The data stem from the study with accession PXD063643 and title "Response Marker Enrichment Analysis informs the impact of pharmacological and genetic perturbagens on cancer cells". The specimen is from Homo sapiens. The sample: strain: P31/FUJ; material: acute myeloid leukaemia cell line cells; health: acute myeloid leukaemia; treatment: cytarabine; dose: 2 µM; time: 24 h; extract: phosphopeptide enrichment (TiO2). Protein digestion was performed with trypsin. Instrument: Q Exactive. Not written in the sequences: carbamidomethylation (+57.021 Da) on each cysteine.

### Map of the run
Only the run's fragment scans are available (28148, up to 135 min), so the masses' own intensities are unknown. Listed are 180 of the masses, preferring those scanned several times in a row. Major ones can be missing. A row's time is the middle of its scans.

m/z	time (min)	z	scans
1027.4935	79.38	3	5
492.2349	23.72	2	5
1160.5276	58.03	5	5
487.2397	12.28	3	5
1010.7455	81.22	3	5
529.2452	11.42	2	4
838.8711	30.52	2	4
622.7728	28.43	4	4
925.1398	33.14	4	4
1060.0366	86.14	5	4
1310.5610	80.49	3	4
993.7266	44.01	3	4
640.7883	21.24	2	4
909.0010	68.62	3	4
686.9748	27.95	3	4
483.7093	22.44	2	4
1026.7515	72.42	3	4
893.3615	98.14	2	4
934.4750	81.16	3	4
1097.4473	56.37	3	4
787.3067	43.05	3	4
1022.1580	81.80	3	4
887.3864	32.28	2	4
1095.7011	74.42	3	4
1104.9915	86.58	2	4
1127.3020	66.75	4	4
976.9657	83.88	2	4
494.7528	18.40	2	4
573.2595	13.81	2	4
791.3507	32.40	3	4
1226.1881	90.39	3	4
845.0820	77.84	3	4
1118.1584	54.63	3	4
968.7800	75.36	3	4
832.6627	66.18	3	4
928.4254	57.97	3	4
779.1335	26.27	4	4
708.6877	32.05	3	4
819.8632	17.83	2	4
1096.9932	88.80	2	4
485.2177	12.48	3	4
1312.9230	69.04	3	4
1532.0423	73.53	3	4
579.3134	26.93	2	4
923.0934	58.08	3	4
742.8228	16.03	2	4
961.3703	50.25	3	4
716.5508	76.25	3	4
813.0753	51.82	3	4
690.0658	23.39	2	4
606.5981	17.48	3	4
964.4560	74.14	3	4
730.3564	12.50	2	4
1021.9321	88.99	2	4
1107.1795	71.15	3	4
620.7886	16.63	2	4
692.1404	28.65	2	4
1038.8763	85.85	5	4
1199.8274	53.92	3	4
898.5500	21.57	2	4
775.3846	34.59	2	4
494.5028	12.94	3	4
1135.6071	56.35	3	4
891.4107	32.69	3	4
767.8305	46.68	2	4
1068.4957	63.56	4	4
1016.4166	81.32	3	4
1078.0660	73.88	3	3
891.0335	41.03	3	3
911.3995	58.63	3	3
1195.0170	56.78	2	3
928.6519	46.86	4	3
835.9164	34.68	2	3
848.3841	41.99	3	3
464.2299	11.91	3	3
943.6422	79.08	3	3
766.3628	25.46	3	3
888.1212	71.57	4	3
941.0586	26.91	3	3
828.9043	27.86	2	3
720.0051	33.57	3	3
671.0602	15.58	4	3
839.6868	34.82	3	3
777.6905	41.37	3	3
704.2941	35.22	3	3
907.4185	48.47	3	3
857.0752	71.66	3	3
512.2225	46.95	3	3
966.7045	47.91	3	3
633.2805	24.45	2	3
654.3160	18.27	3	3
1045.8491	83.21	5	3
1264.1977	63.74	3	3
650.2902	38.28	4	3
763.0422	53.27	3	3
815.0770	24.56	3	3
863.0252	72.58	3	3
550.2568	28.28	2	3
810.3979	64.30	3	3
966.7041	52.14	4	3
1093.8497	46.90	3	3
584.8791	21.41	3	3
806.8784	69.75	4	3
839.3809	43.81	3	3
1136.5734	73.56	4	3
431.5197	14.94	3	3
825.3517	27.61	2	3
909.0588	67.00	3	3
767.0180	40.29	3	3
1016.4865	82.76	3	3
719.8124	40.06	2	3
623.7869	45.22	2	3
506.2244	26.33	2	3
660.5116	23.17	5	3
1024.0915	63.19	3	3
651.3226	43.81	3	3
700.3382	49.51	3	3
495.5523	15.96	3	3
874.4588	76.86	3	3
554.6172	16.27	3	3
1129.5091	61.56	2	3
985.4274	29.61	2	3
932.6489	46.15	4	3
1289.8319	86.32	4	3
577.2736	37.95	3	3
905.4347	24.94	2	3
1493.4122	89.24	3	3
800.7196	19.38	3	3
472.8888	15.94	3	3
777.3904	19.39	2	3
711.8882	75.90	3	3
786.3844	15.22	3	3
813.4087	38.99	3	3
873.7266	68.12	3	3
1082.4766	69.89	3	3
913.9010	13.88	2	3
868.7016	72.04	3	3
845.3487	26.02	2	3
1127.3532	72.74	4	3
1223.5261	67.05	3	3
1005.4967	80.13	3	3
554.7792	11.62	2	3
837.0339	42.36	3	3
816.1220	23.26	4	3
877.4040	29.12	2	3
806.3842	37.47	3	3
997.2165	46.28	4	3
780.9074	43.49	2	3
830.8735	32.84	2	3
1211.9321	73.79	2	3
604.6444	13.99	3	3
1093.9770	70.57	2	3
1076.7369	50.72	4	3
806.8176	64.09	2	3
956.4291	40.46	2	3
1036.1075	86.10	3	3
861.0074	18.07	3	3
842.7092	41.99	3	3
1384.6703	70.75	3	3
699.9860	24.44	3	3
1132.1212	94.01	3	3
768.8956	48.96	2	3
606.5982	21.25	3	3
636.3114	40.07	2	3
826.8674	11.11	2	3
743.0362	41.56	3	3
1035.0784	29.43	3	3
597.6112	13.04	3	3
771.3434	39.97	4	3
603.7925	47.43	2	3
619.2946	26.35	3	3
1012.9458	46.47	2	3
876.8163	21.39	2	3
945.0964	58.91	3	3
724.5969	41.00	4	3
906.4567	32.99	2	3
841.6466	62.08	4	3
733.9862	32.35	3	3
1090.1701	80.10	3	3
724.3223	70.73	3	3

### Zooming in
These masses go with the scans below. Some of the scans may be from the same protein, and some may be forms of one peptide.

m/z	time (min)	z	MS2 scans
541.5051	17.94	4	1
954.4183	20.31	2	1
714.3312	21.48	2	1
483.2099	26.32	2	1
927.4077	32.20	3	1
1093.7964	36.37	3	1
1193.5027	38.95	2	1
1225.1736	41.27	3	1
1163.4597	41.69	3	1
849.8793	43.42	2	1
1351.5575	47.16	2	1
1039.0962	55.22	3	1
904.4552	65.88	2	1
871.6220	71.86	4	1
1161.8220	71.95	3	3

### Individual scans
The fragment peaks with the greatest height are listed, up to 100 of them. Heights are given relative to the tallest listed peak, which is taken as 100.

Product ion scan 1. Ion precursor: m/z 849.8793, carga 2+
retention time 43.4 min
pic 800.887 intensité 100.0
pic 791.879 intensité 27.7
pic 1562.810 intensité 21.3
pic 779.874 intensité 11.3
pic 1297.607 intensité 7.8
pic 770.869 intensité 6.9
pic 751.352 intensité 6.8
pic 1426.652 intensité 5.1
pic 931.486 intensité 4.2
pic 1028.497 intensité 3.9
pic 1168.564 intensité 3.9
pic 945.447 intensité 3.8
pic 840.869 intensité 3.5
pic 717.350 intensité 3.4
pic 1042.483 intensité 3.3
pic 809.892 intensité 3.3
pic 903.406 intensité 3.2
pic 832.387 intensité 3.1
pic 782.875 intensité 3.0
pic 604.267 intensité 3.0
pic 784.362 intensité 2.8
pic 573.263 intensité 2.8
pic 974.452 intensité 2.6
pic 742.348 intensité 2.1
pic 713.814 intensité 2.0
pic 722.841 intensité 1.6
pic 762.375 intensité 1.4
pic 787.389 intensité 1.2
Candidate peptides: {"NESAESTLHS(+79.97)QFIR": "40%", "NESAES(+79.97)TLHSQFIR": "10%", "NESAEST(+79.97)LHSQFIR": "10%"}
Assigned peaks (best match): 800.887: p-H3PO4^2 | 1297.607: y10 | 1426.652: b13-H3PO4 | 1168.564: y9 | 840.869: p-H2O^2

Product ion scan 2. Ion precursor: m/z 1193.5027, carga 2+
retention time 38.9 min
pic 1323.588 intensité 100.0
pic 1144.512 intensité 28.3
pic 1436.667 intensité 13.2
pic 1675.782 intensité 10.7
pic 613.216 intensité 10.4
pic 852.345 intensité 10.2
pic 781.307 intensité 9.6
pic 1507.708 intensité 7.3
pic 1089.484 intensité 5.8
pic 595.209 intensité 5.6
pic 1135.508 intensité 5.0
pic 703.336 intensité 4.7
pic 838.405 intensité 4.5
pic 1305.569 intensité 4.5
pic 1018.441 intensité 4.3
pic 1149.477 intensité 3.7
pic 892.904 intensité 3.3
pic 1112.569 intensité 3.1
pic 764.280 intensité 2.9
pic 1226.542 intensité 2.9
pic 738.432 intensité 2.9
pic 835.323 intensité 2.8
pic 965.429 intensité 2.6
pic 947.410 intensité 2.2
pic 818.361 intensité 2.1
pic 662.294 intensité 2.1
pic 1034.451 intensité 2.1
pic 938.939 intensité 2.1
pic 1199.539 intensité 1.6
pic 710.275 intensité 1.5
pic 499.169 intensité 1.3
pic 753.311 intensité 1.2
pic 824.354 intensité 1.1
Candidate peptides: {"(+42.01)-S(+79.97)QGDSNPAAIPHAAEDIQGDDR": "90%", "(+42.01)-SQGDS(+79.97)NPAAIPHAAEDIQGDDR": "10%"}
Assigned peaks (best match): 1323.588: y12 | 1144.512: p-H3PO4^2 | 1436.667: y13 | 1675.782: y16 | 613.216: b6-H3PO4 | 852.345: b9-H3PO4 | 781.307: b8-H3PO4 | 1507.708: y14 | 1089.484: y10 | 703.336: y6 | 838.405: y16^2 | 1305.569: y12-H2O | 1018.441: y9 | 1226.542: y11 | 965.429: b10-H3PO4 | 947.410: y8 | 818.361: y7 | 662.294: y12^2 | 938.939: y18^2 | 1199.539: b12-H3PO4 | 710.275: b7-H3PO4 | 499.169: b5-H3PO4

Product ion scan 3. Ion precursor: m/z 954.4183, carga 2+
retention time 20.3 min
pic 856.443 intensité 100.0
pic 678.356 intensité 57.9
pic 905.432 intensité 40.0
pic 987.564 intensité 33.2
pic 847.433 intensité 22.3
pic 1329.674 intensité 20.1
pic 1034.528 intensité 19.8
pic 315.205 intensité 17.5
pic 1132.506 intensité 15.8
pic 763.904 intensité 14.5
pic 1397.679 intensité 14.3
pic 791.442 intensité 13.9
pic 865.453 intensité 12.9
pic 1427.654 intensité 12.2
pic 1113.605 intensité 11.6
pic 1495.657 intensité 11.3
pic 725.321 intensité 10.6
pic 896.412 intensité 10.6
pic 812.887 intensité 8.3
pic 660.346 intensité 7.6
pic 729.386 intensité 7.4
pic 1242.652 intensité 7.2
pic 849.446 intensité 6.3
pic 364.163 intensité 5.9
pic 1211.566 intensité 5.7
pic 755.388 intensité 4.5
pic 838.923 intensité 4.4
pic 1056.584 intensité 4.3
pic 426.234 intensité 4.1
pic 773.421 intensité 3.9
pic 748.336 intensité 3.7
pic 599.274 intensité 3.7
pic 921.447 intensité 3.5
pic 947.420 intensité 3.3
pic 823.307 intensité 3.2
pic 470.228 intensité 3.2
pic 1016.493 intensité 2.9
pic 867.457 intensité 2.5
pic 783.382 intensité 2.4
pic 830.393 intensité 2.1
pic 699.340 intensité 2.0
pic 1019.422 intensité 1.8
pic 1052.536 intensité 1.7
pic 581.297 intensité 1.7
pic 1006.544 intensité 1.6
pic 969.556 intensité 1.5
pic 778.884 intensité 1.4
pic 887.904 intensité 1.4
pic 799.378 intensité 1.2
Candidate peptides: {"ANS(+79.97)KSEGS(+79.97)PVLPHEPAK": "99%"}
Assigned peaks: 678.356: y6 | 905.432: p-H3PO4^2 | 987.564: y9 | 1329.674: y13-H3PO4 | 315.205: y3 | 1132.506: b11-H3PO4 | 791.442: y7 | 1427.654: y13 | 1113.605: y11-H3PO4 | 1495.657: b14-H3PO4 | 812.887: y15-H3PO4^2 | 660.346: y6-H2O | 729.386: y14-H3PO4^2 | 1242.652: y12-H3PO4 | 364.163: int. PHE | 1211.566: y11 | 1056.584: y10-H3PO4 | 426.234: y4-H2O | 773.421: y7-H2O | 748.336: b14-H3PO4^2 | 599.274: b6-H3PO4 | 823.307: b8-H3PO4 | 470.228: b5-H3PO4 | 1019.422: b10-H3PO4 | 581.297: y5 | 969.556: y9-H2O

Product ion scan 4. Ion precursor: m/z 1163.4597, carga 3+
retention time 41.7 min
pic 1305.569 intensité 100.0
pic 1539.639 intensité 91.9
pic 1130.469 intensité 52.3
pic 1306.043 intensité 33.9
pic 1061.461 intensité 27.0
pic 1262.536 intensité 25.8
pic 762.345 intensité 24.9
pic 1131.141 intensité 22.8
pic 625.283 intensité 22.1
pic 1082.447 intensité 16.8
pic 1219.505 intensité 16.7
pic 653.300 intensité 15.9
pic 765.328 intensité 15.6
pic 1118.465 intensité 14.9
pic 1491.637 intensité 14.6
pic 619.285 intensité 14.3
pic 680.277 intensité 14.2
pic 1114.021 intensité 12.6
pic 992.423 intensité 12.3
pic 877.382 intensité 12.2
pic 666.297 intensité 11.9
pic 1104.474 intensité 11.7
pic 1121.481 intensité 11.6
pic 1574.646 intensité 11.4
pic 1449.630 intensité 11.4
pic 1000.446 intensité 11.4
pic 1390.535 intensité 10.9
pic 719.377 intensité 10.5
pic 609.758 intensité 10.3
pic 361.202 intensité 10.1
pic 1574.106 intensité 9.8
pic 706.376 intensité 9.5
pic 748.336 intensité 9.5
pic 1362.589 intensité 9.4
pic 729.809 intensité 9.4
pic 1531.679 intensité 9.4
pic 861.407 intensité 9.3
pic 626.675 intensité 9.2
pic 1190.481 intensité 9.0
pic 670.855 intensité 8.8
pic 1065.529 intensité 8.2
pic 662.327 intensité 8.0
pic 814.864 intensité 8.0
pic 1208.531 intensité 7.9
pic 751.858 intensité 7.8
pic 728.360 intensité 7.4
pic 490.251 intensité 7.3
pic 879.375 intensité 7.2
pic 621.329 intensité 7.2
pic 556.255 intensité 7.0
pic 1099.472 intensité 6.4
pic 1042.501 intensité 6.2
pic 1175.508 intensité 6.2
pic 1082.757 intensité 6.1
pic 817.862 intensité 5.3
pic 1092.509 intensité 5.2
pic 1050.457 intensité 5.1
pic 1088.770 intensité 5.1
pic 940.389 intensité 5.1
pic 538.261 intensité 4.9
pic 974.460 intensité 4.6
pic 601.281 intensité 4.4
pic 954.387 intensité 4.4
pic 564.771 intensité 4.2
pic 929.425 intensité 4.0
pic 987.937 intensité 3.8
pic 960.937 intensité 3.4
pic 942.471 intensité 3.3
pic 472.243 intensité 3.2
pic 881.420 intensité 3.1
Candidate peptides: {"DQPS(+79.97)PCLSSAEDSGVDEGQGSPSEMVHSSEFR": "90%"}
Assigned peaks: 1305.569: y11 | 1306.043: y25^2 | 1061.461: y20^2 | 1262.536: y24^2 | 762.345: y6 | 625.283: y5 | 653.300: y11^2 | 1104.474: y9-NH3 | 1574.646: y29^2 | 1449.630: y13 | 1362.589: y26^2 | 861.407: y7 | 1208.531: y10 | 817.862: y15^2 | 538.261: y4 | 974.460: y8-H2O | 954.387: b9-H3PO4

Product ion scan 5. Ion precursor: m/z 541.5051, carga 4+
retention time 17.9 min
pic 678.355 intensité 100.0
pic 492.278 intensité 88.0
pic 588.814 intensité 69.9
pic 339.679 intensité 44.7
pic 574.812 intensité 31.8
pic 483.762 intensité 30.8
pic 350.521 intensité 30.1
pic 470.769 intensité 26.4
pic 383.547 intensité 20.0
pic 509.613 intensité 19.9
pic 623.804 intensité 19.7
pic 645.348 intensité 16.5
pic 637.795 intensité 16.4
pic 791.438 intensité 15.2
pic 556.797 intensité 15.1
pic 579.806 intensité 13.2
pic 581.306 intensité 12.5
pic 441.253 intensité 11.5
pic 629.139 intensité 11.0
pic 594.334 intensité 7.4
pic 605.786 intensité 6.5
Candidate peptides: {"VRANS(+79.97)KSEGS(+79.97)PVLPHEPAK": "30%", "VRANSKS(+79.97)EGS(+79.97)PVLPHEPAK": "25%", "VRANS(+79.97)KS(+79.97)EGSPVLPHEPAK": "5%"}
Assigned peaks (best match): 678.355: y6 | 339.679: y6^2 | 637.795: b12-H3PO4^2 | 791.438: y7 | 581.306: y5 | 441.253: b4

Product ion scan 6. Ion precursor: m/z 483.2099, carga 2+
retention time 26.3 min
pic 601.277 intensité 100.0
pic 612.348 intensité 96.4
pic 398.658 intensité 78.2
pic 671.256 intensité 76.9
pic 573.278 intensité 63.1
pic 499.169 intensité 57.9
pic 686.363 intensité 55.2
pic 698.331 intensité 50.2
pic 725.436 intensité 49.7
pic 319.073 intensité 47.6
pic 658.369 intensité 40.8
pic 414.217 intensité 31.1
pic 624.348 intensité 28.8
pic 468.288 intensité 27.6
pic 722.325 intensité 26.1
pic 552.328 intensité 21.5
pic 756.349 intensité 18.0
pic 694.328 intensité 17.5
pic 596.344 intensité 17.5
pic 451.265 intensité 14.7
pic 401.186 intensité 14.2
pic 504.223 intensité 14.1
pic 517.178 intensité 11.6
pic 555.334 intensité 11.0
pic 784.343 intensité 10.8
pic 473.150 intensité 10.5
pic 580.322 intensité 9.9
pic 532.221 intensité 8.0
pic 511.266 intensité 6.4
Candidate peptides: none found

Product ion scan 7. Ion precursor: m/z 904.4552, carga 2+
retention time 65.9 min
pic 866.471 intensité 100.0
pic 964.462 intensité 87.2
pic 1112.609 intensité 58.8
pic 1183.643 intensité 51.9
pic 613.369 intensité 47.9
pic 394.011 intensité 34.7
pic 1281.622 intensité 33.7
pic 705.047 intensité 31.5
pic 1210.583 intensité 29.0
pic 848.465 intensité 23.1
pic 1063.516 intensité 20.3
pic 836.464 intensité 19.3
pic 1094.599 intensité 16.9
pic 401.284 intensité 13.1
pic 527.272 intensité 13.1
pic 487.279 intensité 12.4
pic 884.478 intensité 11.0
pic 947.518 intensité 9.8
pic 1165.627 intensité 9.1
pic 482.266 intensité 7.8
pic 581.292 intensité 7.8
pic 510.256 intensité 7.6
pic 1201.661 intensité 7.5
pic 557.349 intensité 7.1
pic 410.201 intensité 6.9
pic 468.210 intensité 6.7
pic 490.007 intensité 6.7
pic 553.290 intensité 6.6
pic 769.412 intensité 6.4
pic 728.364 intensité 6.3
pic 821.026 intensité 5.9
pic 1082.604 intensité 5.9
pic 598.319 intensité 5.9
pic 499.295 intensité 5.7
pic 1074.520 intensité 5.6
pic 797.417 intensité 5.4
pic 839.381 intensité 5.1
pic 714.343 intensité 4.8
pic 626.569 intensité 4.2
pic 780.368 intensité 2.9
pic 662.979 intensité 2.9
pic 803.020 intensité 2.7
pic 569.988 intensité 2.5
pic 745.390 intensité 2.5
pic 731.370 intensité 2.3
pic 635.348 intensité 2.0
Candidate peptides: {"GIENLAFVPSS(+79.97)PDILR": "95%"}
Assigned peaks: 866.471: y8-H3PO4 | 964.462: y8 | 1112.609: y10-H3PO4 | 1183.643: y11-H3PO4 | 613.369: y5 | 1281.622: y11 | 1210.583: y10 | 1063.516: y9 | 401.284: y3 | 581.292: b6-NH3 | 510.256: b5-NH3 | 769.412: y7-H3PO4 | 728.364: b7-NH3 | 598.319: b6 | 499.295: y4-NH3 | 780.368: y6 | 745.390: b7

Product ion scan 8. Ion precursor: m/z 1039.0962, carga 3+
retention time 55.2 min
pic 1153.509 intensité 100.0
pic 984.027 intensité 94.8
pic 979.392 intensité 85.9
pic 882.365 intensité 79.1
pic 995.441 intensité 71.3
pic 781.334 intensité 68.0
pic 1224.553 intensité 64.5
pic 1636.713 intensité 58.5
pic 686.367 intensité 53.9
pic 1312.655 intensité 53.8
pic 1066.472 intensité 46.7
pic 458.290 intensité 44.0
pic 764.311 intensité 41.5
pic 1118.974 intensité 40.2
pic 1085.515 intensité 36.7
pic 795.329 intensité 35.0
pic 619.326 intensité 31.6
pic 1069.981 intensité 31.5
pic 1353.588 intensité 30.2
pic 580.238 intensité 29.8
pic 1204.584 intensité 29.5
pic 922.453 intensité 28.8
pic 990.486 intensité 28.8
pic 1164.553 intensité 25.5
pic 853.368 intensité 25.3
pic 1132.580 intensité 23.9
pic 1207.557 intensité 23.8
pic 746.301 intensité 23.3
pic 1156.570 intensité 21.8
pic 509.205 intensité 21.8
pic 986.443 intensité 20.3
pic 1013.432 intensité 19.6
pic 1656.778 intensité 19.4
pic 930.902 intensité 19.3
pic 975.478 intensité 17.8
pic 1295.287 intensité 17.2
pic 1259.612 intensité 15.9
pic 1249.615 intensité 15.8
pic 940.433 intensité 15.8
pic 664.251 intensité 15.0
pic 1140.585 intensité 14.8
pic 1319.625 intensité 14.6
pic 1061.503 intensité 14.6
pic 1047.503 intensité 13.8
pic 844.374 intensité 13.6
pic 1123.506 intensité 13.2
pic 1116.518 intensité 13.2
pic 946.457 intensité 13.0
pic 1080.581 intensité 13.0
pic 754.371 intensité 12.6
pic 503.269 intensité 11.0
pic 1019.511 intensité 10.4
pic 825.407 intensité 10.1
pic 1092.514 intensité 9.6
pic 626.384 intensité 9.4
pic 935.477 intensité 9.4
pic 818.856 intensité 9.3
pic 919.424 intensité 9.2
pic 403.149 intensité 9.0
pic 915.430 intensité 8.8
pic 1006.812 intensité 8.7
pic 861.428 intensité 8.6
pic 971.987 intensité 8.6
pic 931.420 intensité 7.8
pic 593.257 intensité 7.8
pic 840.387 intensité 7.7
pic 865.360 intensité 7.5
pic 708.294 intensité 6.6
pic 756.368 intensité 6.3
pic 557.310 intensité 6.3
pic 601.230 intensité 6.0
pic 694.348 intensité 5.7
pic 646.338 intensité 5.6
Candidate peptides: {"TSTYDNVPS(+79.97)LPGS(+79.97)PGEEASALSSQACDSK": "90%"}
Assigned peaks: 1153.509: y11 | 979.392: y19^2 | 882.365: y8 | 995.441: y9 | 781.334: b7 | 1224.553: y12 | 1636.713: y16 | 1066.472: y10 | 764.311: b7-NH3 | 1118.974: y22-H3PO4^2 | 795.329: y7 | 1353.588: y13 | 580.238: y5 | 853.368: y17-H3PO4^2 | 509.205: y4 | 664.251: b6-H2O | 818.856: y16^2 | 708.294: y6

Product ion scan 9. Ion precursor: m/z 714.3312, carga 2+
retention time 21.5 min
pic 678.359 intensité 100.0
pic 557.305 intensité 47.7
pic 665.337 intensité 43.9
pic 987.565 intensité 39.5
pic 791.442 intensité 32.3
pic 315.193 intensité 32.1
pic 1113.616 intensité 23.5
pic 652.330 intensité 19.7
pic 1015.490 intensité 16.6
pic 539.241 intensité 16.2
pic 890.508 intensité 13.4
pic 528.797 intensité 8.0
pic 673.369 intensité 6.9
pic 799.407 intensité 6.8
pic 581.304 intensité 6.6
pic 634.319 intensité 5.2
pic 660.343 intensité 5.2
Against scan 3, this peptide measures about 480.17 Da lighter. Shared peaks include that scan's y5, y6, y7 and y9.
Candidate peptides: {"SEGS(+79.97)PVLPHEPAK": "99%"}
Assigned peaks: 678.359: y6 | 557.305: y11-H3PO4^2 | 987.565: y9 | 791.442: y7 | 1113.616: y11-H3PO4 | 652.330: b7-H3PO4 | 1015.490: b10-H3PO4 | 539.241: b6-H3PO4 | 890.508: y8 | 528.797: y10-H3PO4^2 | 673.369: int. PVLPHE | 581.304: y5 | 660.343: y6-H2O

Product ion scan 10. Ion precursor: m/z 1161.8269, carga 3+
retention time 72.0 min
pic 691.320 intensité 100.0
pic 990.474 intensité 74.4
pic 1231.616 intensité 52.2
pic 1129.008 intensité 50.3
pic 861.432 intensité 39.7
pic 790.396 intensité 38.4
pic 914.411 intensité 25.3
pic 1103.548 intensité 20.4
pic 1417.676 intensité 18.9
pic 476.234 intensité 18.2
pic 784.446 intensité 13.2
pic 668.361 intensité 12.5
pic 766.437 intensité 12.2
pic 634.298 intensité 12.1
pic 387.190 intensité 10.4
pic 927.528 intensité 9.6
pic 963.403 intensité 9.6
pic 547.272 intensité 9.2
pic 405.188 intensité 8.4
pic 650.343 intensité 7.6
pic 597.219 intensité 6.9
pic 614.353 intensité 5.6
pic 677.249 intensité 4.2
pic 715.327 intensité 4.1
Candidate peptides: {"NVLSSLAVYAEDS(+79.97)EPES(+79.97)DGEAGIEAVGSAAEEK": "70%", "NVLSSLAVY(+79.97)AEDSEPES(+79.97)DGEAGIEAVGSAAEEK": "20%"}
Assigned peaks (best match): 691.320: y7 | 990.474: y10 | 1231.616: y13 | 861.432: y9 | 790.396: y8 | 914.411: y19-H3PO4^2 | 1103.548: y11 | 1417.676: y15 | 476.234: y4 | 784.446: b8 | 668.361: b7-NH3 | 766.437: b8-H2O | 634.298: y6 | 387.190: y3-H2O | 963.403: y19^2 | 547.272: y5 | 614.353: b6

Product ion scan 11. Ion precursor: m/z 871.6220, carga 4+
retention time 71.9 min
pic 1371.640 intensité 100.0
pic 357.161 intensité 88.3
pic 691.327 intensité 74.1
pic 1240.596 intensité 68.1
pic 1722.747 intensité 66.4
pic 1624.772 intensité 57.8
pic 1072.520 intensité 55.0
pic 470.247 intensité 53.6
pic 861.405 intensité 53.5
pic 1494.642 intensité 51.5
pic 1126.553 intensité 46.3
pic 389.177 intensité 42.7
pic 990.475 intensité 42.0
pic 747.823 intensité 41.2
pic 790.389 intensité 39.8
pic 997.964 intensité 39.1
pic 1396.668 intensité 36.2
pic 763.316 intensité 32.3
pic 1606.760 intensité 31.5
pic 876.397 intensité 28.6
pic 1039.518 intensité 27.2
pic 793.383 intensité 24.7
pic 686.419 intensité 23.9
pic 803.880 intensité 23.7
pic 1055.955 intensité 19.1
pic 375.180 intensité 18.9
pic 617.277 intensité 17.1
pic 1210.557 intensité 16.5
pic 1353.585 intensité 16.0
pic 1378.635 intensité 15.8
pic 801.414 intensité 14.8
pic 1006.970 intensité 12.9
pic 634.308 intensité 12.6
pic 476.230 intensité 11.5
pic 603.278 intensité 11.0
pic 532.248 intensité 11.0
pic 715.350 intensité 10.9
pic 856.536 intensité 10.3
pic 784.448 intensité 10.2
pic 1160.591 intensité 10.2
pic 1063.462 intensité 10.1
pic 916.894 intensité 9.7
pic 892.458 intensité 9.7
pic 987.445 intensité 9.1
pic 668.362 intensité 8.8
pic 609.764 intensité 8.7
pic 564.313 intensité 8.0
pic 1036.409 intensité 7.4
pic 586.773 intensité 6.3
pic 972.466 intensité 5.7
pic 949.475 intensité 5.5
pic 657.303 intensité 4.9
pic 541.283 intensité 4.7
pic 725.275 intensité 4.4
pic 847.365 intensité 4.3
Candidate peptides: {"NVLSSLAVYAEDS(+79.97)EPES(+79.97)DGEAGIEAVGSAAEEK": "10%", "NVLS(+79.97)S(+79.97)LAVYAEDSEPESDGEAGIEAVGSAAEEK": "10%", "NVLS(+79.97)SLAVYAEDS(+79.97)EPESDGEAGIEAVGSAAEEK": "5%", "NVLSS(+79.97)LAVYAEDS(+79.97)EPESDGEAGIEAVGSAAEEK": "5%"}
Assigned peaks (best match): 691.327: y7 | 990.475: y10 | 790.389: y8 | 617.277: y6-NH3 | 634.308: y6 | 476.230: y4 | 784.448: b8 | 1160.591: y12 | 668.362: b7-NH3 | 972.466: y10-H2O

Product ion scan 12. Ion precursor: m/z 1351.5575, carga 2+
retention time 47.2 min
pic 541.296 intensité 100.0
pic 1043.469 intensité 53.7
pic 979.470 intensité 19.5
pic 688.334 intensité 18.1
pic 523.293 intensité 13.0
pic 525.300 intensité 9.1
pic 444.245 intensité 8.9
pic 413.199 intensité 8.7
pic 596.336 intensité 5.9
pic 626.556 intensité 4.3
Candidate peptides: {"TLS(+79.97)VAAAFNEDEDSEPEEM(+15.99)PPEAK": "45%", "T(+79.97)LSVAAAFNEDEDSEPEEM(+15.99)PPEAK": "30%", "TLSVAAAFNEDEDS(+79.97)EPEEM(+15.99)PPEAK": "15%"}
Assigned peaks (best match): 541.296: y5 | 1043.469: y9 | 979.470: y9-CH4SO | 688.334: y6 | 523.293: y5-H2O | 525.300: b6-H3PO4 | 444.245: y4 | 596.336: b7-H3PO4

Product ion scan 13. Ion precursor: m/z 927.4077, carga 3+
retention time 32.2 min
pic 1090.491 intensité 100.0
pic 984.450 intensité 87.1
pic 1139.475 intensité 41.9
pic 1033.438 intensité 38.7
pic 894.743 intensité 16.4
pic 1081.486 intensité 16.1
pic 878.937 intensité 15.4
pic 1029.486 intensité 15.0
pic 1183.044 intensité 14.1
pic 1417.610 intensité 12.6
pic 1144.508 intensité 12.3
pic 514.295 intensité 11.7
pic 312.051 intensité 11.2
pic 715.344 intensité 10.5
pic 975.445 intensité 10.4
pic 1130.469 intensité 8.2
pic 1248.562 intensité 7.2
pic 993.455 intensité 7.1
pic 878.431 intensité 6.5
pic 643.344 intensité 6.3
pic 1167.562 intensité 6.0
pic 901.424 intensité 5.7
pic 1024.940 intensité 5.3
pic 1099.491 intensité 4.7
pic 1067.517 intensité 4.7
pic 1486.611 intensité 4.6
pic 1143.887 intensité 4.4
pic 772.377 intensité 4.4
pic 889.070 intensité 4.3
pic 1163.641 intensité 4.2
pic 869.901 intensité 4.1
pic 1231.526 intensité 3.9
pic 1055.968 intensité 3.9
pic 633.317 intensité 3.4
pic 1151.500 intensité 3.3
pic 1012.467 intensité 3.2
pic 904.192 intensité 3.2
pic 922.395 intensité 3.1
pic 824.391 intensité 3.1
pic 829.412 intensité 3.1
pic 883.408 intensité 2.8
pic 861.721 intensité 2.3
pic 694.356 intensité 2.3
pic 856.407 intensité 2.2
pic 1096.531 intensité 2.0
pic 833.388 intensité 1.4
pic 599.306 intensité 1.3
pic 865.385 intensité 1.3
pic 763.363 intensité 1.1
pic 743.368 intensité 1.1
Candidate peptides: {"VSMGKPDPLRDS(+79.97)GTDDQEEEPLER": "98%"}
Assigned peaks: 1090.491: y19-H3PO4^2 | 984.450: y17-H3PO4^2 | 1139.475: y19^2 | 1033.438: y17^2 | 894.743: p-H3PO4^3 | 1029.486: y8 | 1183.044: y21-H3PO4^2 | 1417.610: y12 | 1144.508: y9 | 514.295: y4 | 715.344: b7 | 1130.469: y19-H2O^2 | 1248.562: y22-H3PO4^2 | 643.344: y5 | 901.424: y7 | 1486.611: y13-H3PO4 | 772.377: y6 | 633.317: b12-H3PO4^2 | 1012.467: y8-NH3 | 883.408: y7-H2O

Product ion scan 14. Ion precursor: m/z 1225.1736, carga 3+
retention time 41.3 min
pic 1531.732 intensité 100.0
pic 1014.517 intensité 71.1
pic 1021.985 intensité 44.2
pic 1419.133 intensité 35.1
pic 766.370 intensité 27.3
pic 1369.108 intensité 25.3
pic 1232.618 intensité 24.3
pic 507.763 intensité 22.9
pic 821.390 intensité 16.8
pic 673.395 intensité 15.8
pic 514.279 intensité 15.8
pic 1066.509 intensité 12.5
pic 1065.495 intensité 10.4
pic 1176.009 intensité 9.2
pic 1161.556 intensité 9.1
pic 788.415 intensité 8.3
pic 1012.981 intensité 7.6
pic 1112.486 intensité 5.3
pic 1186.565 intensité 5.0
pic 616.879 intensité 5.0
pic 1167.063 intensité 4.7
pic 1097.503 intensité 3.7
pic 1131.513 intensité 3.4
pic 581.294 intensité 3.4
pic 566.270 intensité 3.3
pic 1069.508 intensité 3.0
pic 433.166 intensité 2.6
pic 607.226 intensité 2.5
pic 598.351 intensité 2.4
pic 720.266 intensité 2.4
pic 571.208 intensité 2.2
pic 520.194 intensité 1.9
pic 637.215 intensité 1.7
Candidate peptides: {"TDSFS(+79.97)SMTSDSDTTSPTGQQPSDAFPEDSSKVPR via the M+1 peak": "25%", "TDS(+79.97)FSSMTSDSDTTSPTGQQPSDAFPEDSSKVPR via the M+1 peak": "25%", "TDSFSS(+79.97)MTSDSDTTSPTGQQPSDAFPEDSSKVPR via the M+1 peak": "10%", "T(+79.97)DSFSSMTSDSDTTSPTGQQPSDAFPEDSSKVPR via the M+1 peak": "10%"}
Assigned peaks (best match): 1531.732: y14 | 1014.517: y9 | 1021.985: y19^2 | 1419.133: y27^2 | 766.370: y14^2 | 1232.618: y11 | 507.763: y9^2 | 821.390: y15-H2O^2 | 673.395: y6 | 1065.495: y20^2 | 788.415: y7 | 1012.981: y19-H2O^2 | 581.294: y10^2 | 433.166: b4-H2O | 607.226: b6-H3PO4 | 520.194: b5-H3PO4

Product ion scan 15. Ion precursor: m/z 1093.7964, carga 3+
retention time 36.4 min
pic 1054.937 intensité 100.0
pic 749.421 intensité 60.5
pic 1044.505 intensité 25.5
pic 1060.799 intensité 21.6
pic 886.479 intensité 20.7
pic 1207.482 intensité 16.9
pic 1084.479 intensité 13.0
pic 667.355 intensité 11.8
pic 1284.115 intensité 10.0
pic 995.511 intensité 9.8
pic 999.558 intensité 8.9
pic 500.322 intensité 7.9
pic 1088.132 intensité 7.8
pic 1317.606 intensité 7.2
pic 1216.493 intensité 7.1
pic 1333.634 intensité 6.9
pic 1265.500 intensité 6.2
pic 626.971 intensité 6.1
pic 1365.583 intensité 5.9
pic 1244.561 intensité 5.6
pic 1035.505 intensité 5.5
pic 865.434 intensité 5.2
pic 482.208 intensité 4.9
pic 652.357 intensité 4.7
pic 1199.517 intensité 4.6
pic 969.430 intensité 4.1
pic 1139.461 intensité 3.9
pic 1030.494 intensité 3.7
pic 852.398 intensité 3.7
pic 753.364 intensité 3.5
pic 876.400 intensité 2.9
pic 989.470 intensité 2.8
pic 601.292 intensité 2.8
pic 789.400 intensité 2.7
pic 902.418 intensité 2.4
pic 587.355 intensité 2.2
Candidate peptides: {"KKSGVSS(+79.97)DNEDDDDEEDGNYLHPSLFASK via the M+1 peak": "75%", "KKSGVS(+79.97)SDNEDDDDEEDGNYLHPSLFASK via the M+1 peak": "5%"}
Assigned peaks (best match): 749.421: y7 | 1060.799: p-H3PO4^3 | 886.479: y8 | 667.355: y12^2 | 999.558: y9 | 500.322: b5 | 1216.493: b22-H3PO4^2 | 1265.500: b22^2 | 1244.561: b12-H3PO4 | 652.357: y6 | 1139.461: y20-H2O^2 | 902.418: y16-H2O^2 | 587.355: b6

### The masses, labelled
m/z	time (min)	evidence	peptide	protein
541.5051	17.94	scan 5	VRANS(+79.97)KSEGS(+79.97)PVLPHEPAK (only a guess)	TNIK, if the peptide is right
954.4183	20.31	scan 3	ANS(+79.97)KSEGS(+79.97)PVLPHEPAK	TNIK
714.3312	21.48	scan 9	SEGS(+79.97)PVLPHEPAK	TNIK
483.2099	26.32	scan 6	unknown	-
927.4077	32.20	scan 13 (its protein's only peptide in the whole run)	VSMGKPDPLRDS(+79.97)GTDDQEEEPLER	RNASEH2C (rests on one peptide)
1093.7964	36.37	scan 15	KKSGVSS(+79.97)DNEDDDDEEDGNYLHPSLFASK via the M+1 peak (site uncertain)	SFSWAP
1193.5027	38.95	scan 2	(+42.01)-S(+79.97)QGDSNPAAIPHAAEDIQGDDR (site uncertain)	PAFAH1B2
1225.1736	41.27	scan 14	TDSFS(+79.97)SMTSDSDTTSPTGQQPSDAFPEDSSKVPR via the M+1 peak (only a guess)	ARHGAP25, if the peptide is right
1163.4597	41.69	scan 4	DQPS(+79.97)PCLSSAEDSGVDEGQGSPSEMVHSSEFR	PLEKHM2
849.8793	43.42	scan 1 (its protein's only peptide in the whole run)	NESAESTLHS(+79.97)QFIR (only a guess)	TRPM6, if the peptide is right (rests on one peptide)
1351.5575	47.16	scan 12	TLS(+79.97)VAAAFNEDEDSEPEEM(+15.99)PPEAK (site uncertain)	PCNP
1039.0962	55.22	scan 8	TSTYDNVPS(+79.97)LPGS(+79.97)PGEEASALSSQACDSK	ARHGAP25
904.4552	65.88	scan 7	GIENLAFVPSS(+79.97)PDILR	SLCO4C1
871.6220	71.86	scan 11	NVLSSLAVYAEDS(+79.97)EPES(+79.97)DGEAGIEAVGSAAEEK (only a guess)	SAP30BP, if the peptide is right
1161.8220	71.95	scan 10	NVLSSLAVYAEDS(+79.97)EPES(+79.97)DGEAGIEAVGSAAEEK (site uncertain)	SAP30BP

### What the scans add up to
- Scans 3 and 9: 2 peptides of TRAF2 and NCK-interacting protein kinase (TNIK, Q9UKE5). These scans cover residues 762-778 of its 1360 residues. Scan 5 may belong here too.